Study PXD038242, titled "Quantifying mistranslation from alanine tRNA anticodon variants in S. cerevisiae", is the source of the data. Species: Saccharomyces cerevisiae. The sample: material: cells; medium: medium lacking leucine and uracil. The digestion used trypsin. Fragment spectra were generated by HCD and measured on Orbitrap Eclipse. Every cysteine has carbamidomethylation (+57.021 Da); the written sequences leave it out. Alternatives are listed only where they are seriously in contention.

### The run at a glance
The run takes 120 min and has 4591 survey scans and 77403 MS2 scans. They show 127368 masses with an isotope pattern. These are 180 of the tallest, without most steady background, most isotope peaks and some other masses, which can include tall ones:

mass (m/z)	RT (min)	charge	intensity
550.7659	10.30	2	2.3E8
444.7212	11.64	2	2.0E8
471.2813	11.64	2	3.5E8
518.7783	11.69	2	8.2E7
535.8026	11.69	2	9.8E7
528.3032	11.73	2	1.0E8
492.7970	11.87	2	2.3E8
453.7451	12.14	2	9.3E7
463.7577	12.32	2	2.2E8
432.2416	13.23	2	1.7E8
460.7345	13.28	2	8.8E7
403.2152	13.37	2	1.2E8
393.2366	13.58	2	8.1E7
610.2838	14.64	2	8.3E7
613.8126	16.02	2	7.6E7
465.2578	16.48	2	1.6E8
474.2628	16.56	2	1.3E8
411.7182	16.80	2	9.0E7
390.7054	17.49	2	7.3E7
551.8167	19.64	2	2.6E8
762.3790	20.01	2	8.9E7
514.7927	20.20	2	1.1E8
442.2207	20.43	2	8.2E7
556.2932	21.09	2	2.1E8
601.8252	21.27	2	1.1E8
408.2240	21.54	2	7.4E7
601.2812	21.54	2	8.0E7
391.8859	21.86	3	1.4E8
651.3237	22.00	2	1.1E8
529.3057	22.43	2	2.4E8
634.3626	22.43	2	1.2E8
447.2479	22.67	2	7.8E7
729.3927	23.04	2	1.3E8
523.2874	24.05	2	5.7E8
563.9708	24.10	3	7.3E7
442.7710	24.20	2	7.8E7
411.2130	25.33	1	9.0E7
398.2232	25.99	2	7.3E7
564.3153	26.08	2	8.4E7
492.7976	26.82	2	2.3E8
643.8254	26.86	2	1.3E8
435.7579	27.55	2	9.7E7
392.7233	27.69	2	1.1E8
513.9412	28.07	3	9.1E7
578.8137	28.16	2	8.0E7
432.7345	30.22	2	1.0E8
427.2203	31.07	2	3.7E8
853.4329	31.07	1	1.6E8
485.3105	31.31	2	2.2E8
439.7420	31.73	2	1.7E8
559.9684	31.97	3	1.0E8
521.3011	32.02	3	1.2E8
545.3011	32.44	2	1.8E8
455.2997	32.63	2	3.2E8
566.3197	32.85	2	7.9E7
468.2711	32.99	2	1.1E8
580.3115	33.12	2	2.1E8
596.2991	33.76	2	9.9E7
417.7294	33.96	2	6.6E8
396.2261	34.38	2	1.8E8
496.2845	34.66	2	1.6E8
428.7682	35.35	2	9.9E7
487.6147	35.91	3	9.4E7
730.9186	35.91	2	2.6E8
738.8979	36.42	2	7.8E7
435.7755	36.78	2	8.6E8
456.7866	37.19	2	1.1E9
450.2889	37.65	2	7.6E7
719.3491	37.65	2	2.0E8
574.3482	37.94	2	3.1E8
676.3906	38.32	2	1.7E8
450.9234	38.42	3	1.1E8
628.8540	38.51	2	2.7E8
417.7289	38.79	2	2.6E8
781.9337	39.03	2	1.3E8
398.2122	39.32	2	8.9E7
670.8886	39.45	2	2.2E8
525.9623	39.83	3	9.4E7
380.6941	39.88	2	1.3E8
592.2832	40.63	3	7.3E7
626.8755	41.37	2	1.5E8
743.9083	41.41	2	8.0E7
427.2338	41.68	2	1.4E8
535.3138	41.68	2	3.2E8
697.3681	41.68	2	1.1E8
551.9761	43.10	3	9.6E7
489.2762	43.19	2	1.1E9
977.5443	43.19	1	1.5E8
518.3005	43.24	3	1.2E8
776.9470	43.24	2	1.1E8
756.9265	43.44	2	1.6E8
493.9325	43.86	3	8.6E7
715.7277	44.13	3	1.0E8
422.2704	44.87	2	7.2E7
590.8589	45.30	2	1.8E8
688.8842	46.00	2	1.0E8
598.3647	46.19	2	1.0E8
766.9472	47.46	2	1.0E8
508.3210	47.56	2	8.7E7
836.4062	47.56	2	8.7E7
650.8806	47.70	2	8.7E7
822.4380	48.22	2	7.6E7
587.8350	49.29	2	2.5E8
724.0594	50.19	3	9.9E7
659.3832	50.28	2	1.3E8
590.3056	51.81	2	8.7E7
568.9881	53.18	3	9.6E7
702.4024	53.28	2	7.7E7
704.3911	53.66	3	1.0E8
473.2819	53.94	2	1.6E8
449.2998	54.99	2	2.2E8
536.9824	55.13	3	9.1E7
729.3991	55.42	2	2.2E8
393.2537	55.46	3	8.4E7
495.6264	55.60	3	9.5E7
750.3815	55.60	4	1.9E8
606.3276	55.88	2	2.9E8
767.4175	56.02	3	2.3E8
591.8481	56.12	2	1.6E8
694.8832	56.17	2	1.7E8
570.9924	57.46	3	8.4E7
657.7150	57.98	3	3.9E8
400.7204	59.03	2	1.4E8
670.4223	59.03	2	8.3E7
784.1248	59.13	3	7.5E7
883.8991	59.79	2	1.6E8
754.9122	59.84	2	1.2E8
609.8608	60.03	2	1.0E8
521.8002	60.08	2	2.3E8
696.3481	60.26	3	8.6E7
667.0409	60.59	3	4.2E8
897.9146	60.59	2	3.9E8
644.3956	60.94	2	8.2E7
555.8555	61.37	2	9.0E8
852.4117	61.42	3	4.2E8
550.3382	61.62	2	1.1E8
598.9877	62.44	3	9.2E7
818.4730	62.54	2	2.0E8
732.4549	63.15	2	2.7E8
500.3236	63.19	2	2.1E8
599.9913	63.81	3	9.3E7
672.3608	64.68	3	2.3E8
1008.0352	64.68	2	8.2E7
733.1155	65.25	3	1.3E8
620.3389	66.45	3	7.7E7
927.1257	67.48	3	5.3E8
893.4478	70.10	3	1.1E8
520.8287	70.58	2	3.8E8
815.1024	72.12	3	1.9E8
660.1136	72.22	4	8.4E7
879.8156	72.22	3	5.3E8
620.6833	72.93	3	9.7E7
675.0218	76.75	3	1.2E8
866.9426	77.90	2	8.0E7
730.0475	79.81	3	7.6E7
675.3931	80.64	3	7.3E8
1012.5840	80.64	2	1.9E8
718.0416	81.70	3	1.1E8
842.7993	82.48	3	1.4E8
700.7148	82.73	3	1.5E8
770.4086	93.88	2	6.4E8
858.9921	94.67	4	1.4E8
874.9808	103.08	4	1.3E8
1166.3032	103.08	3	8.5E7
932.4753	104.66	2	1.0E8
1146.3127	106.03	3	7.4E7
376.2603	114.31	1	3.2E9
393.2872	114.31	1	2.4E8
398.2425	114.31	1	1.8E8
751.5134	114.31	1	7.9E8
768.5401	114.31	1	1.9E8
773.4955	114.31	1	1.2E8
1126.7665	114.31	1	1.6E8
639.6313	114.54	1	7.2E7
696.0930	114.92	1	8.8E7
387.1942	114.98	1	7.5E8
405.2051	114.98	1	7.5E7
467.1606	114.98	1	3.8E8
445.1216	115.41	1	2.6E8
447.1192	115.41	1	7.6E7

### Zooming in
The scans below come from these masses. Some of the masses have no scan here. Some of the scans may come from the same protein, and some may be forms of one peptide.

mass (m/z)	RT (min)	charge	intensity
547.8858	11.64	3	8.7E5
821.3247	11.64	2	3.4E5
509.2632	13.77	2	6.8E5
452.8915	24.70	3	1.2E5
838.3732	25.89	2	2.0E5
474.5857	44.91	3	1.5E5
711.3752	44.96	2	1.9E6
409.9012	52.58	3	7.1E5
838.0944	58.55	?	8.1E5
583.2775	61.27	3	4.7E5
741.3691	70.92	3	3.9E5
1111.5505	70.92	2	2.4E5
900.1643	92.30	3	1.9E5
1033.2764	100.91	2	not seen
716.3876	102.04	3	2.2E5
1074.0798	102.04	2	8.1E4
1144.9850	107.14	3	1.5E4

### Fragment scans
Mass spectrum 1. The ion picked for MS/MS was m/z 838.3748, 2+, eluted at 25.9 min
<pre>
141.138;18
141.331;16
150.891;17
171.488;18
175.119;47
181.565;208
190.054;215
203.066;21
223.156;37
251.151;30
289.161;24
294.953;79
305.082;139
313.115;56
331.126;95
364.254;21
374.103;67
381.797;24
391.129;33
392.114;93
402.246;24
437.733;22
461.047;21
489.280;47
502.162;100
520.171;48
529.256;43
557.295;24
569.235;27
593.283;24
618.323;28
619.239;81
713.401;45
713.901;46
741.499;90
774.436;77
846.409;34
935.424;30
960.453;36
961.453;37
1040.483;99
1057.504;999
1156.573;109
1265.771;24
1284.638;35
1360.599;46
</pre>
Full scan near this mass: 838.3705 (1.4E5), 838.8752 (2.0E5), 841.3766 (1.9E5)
Candidates:
- [Acetyl]-M[Oxidation]DSQVPNNNESLNR (99%)
From: Protein TBF1 (TBF1, Q02457)
Peak annotations: y1 +R 175.119, y2 +N 289.161, y3 +L 402.246, y4 +S 489.280, y5 +E 618.323, y7 +NN 846.409, y8 +N 960.453, y9 +P 1057.504, y9²⁺ 529.256, y10 +V 1156.573, y11 +Q 1284.638, b1 +[Acetyl]-M[Oxidation] 190.054, b2 +D 305.082, b3 +S 392.114, b4 +Q 520.171, b5 +V 619.239, y9-NH3 1040.483, b3-H2O 374.103, b4-H2O 502.162, int DS 203.066, int DSQ-H2O 313.115, int DSQ 331.126, int PNNNE 569.235, y8 M+1 961.453

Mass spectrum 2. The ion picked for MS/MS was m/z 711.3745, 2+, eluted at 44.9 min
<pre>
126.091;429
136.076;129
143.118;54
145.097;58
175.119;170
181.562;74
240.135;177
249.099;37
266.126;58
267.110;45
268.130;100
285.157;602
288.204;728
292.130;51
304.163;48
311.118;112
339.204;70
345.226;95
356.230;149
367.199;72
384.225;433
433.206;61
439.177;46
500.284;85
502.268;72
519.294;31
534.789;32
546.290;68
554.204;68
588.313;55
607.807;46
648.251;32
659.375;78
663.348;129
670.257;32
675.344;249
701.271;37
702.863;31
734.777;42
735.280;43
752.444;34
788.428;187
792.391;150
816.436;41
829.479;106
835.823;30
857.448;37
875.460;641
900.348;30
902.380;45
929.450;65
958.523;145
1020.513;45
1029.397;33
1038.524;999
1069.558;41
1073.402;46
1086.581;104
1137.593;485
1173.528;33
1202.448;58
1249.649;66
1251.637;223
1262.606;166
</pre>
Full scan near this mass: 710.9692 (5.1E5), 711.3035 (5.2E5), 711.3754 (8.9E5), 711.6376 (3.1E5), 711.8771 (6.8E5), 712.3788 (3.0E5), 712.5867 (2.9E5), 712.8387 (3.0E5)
Candidates:
- K[Acetyl]NVYSLSNEGLR (99%)
From: Sodium/potassium exporting P-type ATPase 1 (ENA1, P13587) (or a close relative)
Peak annotations: y1 +R 175.119, y2 +L 288.204, y3 +G 345.226, y5 +NE 588.313, y6 +S 675.344, y7 +L 788.428, y8 +S 875.460, y9 +Y 1038.524, y10 +V 1137.593, y11 +N 1251.637, b2 +K[Acetyl]N 285.157, b3 +V 384.225, y8-H2O 857.448, y9-H2O 1020.513, b2-NH3 268.130, b3-NH3 367.199, a1 143.118, a3 356.230, prec-NH3²⁺ 702.863, imm K(ac)-NH3 126.091, imm Y 136.076

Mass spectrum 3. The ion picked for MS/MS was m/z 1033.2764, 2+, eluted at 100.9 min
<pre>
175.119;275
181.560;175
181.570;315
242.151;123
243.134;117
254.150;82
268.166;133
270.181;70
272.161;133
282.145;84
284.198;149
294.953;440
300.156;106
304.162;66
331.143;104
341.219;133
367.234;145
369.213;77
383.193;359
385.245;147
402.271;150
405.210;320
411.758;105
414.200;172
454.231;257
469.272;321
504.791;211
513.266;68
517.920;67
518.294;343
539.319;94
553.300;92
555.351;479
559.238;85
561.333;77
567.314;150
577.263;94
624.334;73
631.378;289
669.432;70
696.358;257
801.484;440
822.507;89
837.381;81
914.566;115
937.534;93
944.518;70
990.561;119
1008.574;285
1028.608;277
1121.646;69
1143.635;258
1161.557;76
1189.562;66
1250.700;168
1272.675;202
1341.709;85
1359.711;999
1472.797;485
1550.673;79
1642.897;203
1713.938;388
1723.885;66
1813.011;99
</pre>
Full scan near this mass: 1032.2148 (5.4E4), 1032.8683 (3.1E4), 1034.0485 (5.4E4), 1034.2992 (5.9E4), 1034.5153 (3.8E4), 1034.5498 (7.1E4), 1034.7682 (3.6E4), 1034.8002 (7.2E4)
Candidates: no reliable match

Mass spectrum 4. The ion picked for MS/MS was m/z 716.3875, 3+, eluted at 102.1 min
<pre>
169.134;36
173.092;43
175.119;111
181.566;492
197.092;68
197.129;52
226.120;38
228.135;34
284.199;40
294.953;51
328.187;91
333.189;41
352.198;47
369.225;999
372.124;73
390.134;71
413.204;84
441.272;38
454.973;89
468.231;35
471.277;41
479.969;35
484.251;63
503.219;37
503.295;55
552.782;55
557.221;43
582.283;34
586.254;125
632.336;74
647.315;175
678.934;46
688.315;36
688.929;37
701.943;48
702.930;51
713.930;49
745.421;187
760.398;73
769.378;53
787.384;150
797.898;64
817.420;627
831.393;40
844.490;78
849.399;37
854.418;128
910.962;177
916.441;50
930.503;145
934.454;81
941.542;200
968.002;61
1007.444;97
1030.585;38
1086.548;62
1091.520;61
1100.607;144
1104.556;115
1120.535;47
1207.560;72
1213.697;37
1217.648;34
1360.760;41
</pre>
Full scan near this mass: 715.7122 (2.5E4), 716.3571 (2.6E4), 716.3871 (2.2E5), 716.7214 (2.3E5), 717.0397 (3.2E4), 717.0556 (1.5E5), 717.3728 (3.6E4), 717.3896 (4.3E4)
Candidates:
- ATAESDLVFLGLIGIYDPPR (99%)
From: Sodium/potassium exporting P-type ATPase 1 (ENA1, P13587) (or a close relative)
Peak annotations: y1 +R 175.119, y3 +PP 369.225, y4 +D 484.251, y5 +Y 647.315, y6 +I 760.398, y7 +G 817.420, y8 +I 930.503, y10 +GL 1100.607, y11 +L 1213.697, y12 +F 1360.760, b2 +AT 173.092, b7 688.315, b8 +V 787.384, b9 +F 934.454, b11 +LG 1104.556, b12 +L 1217.648, y3-NH3 352.198, b3-H2O 226.120, b6-H2O 557.221, b8-H2O 769.378, b9-H2O 916.441, b11-H2O 1086.548, int LGL 284.199, int DLV 328.187

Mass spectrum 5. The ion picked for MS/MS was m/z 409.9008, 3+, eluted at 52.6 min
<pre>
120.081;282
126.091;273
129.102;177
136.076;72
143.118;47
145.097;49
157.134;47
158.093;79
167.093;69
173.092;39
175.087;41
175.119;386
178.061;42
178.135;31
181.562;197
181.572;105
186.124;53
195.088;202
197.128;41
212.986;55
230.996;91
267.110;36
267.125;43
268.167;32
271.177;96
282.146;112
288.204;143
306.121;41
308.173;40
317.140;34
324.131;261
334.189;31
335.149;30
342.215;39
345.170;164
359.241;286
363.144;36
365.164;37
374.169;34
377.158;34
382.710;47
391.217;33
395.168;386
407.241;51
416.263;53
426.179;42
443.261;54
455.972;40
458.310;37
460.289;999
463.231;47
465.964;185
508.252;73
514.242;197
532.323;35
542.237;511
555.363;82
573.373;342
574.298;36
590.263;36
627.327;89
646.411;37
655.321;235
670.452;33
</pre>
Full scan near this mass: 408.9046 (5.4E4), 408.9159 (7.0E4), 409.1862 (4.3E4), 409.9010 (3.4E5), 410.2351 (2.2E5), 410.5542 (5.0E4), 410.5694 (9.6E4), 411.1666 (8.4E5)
Candidates:
- GHEAFIITAIR (99%)
From: Protein TBF1 (TBF1, Q02457)
Peak annotations: y1 +R 175.119, y2 +I 288.204, y3 +A 359.241, y4 +T 460.289, y5 +I 573.373, b2 +GH 195.088, b3 +E 324.131, b4 +A 395.168, b5 +F 542.237, b6 +I 655.321, y1-NH3 158.093, y2-NH3 271.177, y3-NH3 342.215, y4-NH3 443.261, y5-H2O 555.363, b3-H2O 306.121, b4-H2O 377.158, a2 167.093, a5 514.242, a6 627.327, int TA-CO 145.097, int TA 173.092, int HE 267.110, imm F 120.081

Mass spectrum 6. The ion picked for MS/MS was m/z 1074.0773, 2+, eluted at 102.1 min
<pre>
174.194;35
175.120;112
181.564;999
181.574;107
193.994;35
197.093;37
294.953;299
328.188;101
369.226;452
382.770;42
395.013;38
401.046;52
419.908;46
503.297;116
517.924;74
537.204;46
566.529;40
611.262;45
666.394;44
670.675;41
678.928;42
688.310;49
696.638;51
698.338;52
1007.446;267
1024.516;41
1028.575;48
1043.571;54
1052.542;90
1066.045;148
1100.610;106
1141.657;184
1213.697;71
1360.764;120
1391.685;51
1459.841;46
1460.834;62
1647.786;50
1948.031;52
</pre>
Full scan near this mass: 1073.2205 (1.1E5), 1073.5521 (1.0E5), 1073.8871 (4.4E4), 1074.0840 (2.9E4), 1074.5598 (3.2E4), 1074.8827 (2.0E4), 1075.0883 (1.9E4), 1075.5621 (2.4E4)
Same neutral mass as scan 4, at another charge and at about the same time. Recurring here: that scan's b7, y1, y3, y10, y11 and y12.
Candidates:
- ATAESDLVFLGLIGIYDPPR (90%)
From: Sodium/potassium exporting P-type ATPase 1 (ENA1, P13587) (or a close relative)
Peak annotations: y1 +R 175.120, y3 +PP 369.226, y10 1100.610, y11 +L 1213.697, y12 +F 1360.764, y13 +V 1459.841, b7 688.310, int DLV 328.188, y13 M+1 1460.834

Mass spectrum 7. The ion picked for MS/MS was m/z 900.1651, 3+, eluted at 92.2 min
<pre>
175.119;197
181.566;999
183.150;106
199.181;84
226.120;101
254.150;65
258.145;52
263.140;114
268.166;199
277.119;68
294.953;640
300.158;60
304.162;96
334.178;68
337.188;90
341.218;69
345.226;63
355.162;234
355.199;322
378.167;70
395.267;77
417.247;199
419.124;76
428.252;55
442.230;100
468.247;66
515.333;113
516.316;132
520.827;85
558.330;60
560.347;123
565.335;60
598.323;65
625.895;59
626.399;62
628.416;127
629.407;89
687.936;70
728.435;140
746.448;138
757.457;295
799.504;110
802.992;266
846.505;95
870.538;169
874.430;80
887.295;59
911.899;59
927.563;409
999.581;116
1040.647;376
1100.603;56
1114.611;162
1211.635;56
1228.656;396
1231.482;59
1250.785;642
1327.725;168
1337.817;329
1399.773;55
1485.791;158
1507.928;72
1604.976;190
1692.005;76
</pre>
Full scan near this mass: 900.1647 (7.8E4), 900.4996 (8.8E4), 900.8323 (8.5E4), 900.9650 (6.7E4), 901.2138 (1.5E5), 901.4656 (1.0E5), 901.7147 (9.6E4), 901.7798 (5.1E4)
Candidates:
- IIYK[Acetyl]SVPQEISAVNDEAK[Acetyl]LVLER (90%)
From: YAP1-binding protein 1 (YBP1, P38315)
Peak annotations: y1 +R 175.119, y2 +E 304.162, y3 +L 417.247, y4 +V 516.316, y6 +K[Acetyl]L 799.504, y7 +A 870.538, y8 +E 999.581, y9 +D 1114.611, y10 +N 1228.656, y11 +V 1327.725, y13 +SA 1485.791, b4 560.347, b6 +SV 746.448, b9 +PQE 1100.603, y10-NH3 1211.635, b6-H2O 728.435, a2 199.181, int SAV 258.145, int PQE 355.162, int PQEI 468.247

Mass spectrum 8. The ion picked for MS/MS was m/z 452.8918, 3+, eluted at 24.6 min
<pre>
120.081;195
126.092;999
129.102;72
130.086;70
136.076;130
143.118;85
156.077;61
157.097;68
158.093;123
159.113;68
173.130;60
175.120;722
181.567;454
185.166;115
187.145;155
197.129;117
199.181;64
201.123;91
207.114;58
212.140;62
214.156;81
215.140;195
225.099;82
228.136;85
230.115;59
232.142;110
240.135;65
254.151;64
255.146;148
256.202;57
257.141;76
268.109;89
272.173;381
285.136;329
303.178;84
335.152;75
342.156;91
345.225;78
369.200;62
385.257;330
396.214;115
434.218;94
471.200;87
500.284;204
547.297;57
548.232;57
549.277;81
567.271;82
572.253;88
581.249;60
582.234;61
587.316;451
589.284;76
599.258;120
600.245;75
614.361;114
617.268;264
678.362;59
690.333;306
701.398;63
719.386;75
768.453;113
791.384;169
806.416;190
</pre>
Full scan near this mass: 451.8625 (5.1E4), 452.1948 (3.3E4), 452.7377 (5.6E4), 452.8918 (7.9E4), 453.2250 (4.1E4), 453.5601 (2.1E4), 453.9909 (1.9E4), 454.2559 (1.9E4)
Candidates:
- FHGEEK[Acetyl]SDIPR (99%)
From: Inositol diphosphatase SIW14 (SIW14, P53965)
Peak annotations: y1 +R 175.120, y2 +P 272.173, y3 +I 385.257, y4 +D 500.284, y5 +S 587.316, b2 +FH 285.136, b3 +G 342.156, b4 +E 471.200, b5 +E 600.245, y1-NH3 158.093, y2-NH3 255.146, b5-H2O 582.234, a2 257.141, imm F 120.081, imm K(ac)-NH3 126.092, imm K(ac) 143.118

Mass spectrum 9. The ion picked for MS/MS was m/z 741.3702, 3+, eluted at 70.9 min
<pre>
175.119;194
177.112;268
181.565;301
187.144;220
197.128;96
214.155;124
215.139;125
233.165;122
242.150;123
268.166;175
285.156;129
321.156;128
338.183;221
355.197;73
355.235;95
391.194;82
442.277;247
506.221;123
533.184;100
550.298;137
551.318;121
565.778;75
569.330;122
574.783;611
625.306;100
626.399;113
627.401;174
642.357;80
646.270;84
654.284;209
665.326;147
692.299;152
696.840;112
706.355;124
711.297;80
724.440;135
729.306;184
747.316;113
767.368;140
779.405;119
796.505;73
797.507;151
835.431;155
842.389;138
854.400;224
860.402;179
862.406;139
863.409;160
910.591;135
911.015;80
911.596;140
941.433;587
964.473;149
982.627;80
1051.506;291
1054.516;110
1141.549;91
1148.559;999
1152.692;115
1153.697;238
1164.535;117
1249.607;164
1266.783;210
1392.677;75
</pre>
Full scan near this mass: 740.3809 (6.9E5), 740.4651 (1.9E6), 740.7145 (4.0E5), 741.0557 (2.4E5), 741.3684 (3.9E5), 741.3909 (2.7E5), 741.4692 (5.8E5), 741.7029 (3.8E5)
Candidates:
- TGDSGDITLLTPSEK[Acetyl]DFVER (99%)
From: Protein TBF1 (TBF1, Q02457)
Peak annotations: y1 +R 175.119, y4 +FVE 550.298, y5 +D 665.326, y6 +K[Acetyl] 835.431, y7 +E 964.473, y8 +S 1051.506, y9 +P 1148.559, y9²⁺ 574.783, y10 +T 1249.607, y10²⁺ 625.306, b6 533.184, b7 +I 646.270, b8 +T 747.316, b9 +L 860.402, y9-H2O²⁺ 565.778, b8-H2O 729.306, b9-H2O 842.389

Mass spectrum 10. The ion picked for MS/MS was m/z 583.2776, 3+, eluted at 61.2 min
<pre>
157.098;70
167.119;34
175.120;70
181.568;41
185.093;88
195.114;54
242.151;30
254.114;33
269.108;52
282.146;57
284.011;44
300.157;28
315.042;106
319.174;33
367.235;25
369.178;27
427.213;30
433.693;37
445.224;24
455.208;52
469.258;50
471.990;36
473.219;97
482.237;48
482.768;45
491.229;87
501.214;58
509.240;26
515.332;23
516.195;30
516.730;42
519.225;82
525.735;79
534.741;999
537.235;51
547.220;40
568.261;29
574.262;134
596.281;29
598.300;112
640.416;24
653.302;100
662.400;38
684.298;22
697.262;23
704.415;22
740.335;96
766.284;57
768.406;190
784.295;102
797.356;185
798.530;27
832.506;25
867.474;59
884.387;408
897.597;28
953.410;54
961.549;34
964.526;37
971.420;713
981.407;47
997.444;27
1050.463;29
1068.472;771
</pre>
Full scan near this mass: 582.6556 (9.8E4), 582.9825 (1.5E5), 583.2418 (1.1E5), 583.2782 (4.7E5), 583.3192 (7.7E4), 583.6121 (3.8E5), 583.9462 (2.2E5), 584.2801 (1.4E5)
Candidates:
- MHPDTDSPVK[Acetyl]EFFR (90%)
From: Sodium/potassium exporting P-type ATPase 1 (ENA1, P13587) (or a close relative)
Peak annotations: y1 +R 175.120, y3 +FF 469.258, y4 +E 598.300, y5 +K[Acetyl] 768.406, y6 +V 867.474, y7 +P 964.526, y7²⁺ 482.768, b2 +MH 269.108, b6 697.262, b7 +S 784.295, b7-H2O 766.284

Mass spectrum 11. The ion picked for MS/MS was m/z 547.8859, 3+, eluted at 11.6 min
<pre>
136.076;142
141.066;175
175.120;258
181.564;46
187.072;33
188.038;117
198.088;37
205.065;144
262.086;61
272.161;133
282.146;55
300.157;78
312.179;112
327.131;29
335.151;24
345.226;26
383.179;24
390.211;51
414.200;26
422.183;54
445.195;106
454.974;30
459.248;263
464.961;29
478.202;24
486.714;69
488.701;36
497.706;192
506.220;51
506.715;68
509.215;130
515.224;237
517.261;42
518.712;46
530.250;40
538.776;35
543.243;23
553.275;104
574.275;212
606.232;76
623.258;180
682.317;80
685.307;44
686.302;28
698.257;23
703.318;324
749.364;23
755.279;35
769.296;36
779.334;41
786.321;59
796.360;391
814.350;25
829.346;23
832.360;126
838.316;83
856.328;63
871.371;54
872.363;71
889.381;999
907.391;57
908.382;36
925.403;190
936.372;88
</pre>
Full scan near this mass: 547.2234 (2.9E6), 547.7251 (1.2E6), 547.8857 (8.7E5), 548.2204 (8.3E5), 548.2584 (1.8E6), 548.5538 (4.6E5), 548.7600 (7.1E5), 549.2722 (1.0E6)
Candidates:
- LGHDCDGTYNSSCR (99%)
From: Sodium/potassium exporting P-type ATPase 1 (ENA1, P13587) (or a close relative)
Peak annotations: y1 +R 175.120, y2 +C 335.151, y3 +S 422.183, y4 +S 509.215, y5 +N 623.258, y6 +Y 786.321, b6 698.257, b7 +G 755.279, b8 +T 856.328, y5-NH3 606.232, y6-NH3 769.296, b8-H2O 838.316, imm Y 136.076

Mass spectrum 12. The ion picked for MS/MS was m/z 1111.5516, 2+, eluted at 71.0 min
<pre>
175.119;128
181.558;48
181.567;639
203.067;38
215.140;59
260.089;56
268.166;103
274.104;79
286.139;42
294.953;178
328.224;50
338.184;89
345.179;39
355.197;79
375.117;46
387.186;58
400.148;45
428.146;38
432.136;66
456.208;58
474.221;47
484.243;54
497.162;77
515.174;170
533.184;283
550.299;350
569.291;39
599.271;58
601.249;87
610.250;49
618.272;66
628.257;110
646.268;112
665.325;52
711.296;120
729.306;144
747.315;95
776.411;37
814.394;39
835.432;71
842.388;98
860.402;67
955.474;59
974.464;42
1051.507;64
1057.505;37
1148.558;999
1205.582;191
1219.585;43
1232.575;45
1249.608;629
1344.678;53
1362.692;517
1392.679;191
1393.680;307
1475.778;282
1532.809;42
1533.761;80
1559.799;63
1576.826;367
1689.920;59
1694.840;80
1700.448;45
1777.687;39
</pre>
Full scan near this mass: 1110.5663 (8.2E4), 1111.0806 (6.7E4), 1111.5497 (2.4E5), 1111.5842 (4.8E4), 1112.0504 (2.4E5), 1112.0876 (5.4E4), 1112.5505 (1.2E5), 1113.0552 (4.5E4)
The same neutral mass as scan 9, in a different charge state and at about the same time. Recurring here: scan 9's b9, y1, y4, y5, y6, y8, y9 and y10.
Candidates:
- TGDSGDITLLTPSEK[Acetyl]DFVER (99%)
From: Protein TBF1 (TBF1, Q02457)
Peak annotations: y1 +R 175.119, y4 +FVE 550.299, y5 +D 665.325, y6 +K[Acetyl] 835.432, y8 +SE 1051.507, y9 +P 1148.558, y10 +T 1249.608, y11 +L 1362.692, y12 +L 1475.778, y13 +T 1576.826, y14 +I 1689.920, b3 +TGD 274.104, b6 +SGD 533.184, b7 +I 646.268, b8 +T 747.315, b9 +L 860.402, y10-NH3 1232.575, y11-H2O 1344.678, y13-NH3 1559.799, b5-H2O 400.148, b6-H2O 515.174, b7-H2O 628.257, b8-H2O 729.306, b9-H2O 842.388, b10-H2O 955.474, a7 618.272, int DS 203.067, int IT 215.140, int GDS 260.089, int K[Acetyl]D 286.139, int ITL 328.224, int DSGD 375.117, int SEK[Acetyl] 387.186, int PSEK[Acetyl] 484.243, int PSEK[Acetyl]D 599.271

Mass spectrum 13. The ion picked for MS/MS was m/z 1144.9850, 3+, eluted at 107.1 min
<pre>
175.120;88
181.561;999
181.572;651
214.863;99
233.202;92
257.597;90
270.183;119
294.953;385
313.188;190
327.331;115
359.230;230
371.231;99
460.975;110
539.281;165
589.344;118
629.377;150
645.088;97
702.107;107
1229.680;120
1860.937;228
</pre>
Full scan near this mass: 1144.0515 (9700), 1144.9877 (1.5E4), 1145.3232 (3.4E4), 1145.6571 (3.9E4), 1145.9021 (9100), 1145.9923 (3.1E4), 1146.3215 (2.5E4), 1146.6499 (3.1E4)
Candidates: no confident match

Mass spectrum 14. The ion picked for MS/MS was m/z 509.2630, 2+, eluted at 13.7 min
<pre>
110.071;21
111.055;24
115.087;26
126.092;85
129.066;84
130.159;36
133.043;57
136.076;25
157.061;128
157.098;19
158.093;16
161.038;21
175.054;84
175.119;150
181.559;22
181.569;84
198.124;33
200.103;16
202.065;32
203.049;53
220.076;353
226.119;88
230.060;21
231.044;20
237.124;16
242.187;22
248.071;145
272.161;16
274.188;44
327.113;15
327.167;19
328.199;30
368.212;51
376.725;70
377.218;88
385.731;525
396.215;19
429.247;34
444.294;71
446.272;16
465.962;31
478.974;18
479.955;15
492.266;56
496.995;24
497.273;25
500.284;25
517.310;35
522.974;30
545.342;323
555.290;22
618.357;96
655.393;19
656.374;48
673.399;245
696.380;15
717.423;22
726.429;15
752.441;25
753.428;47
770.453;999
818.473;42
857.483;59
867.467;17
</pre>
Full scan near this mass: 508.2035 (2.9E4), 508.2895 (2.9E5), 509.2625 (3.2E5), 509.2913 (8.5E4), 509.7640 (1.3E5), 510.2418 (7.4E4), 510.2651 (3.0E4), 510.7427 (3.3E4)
Candidates:
- CSPQTK[Acetyl]VR (99%)
From: Sodium/potassium exporting P-type ATPase 1 (ENA1, P13587) (or a close relative)
Peak annotations: y1 +R 175.119, y2 +V 274.188, y3 +K[Acetyl] 444.294, y4 +T 545.342, y5 +Q 673.399, y6 +P 770.453, y6²⁺ 385.731, y7 +S 857.483, y7²⁺ 429.247, b2 +CS 248.071, y1-NH3 158.093, y5-H2O 655.393, y5-NH3 656.374, y5-H2O²⁺ 328.199, y6-H2O 752.441, y6-NH3 753.428, y6-H2O²⁺ 376.725, y6-NH3²⁺ 377.218, b2-H2O 230.060, b3-H2O 327.113, a1 133.043, a2 220.076, int PQ-CO 198.124, int PQ 226.119, int TK[Acetyl] 272.161, int PQT 327.167, int PQTK[Acetyl] 497.273, imm K(ac)-NH3 126.092

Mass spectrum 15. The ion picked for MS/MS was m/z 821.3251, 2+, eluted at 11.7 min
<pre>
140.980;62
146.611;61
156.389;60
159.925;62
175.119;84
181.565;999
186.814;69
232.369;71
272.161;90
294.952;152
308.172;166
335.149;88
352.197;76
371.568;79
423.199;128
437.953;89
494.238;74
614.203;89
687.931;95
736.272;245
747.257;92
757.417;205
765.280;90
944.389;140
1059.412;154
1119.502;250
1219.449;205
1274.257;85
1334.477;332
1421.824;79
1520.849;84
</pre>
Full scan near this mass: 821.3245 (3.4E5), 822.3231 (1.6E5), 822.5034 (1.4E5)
Candidates:
- LGHDCDGTYNSSCR (99%)
From: Sodium/potassium exporting P-type ATPase 1 (ENA1, P13587) (or a close relative)
Peak annotations: y1 +R 175.119, y2 +C 335.149, y8 944.389, y9 +D 1059.412, y10 +C 1219.449, y11 +D 1334.477, y12²⁺ +H 736.272, b3 +LGH 308.172, b4 +D 423.199

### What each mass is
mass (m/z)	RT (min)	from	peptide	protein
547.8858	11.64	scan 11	LGHDCDGTYNSSCR	ENA1 (or a close relative)
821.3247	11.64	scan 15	LGHDCDGTYNSSCR	ENA1 (or a close relative)
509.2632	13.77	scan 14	CSPQTK[Acetyl]VR	ENA1 (or a close relative)
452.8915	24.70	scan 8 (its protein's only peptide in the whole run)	FHGEEK[Acetyl]SDIPR	SIW14 (rests on one peptide)
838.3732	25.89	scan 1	[Acetyl]-M[Oxidation]DSQVPNNNESLNR	TBF1
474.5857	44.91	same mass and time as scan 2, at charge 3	K[Acetyl]NVYSLSNEGLR	ENA1 (or a close relative)
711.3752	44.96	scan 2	K[Acetyl]NVYSLSNEGLR	ENA1 (or a close relative)
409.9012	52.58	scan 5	GHEAFIITAIR	TBF1
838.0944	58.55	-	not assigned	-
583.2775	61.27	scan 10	MHPDTDSPVK[Acetyl]EFFR	ENA1 (or a close relative)
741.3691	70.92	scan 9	TGDSGDITLLTPSEK[Acetyl]DFVER	TBF1
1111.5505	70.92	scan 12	TGDSGDITLLTPSEK[Acetyl]DFVER	TBF1
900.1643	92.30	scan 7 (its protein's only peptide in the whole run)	IIYK[Acetyl]SVPQEISAVNDEAK[Acetyl]LVLER	YBP1 (rests on one peptide)
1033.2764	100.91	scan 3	not assigned	-
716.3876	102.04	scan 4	ATAESDLVFLGLIGIYDPPR	ENA1 (or a close relative)
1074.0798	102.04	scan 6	ATAESDLVFLGLIGIYDPPR	ENA1 (or a close relative)
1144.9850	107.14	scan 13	not assigned	-

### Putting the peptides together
- Scans 1, 5, 9 and 12: 3 peptides of Protein TBF1 (TBF1, Q02457). These scans cover residues 1-14, 118-128 and 232-251 of its 562 residues.
- Scans 2, 4, 6, 10, 11, 14 and 15: 5 peptides of Sodium/potassium exporting P-type ATPase 1 (ENA1, P13587). These scans cover residues 595-606, 633-652, 733-740, 924-937 and 971-984 of its 1091 residues. Each could also come from a close relative.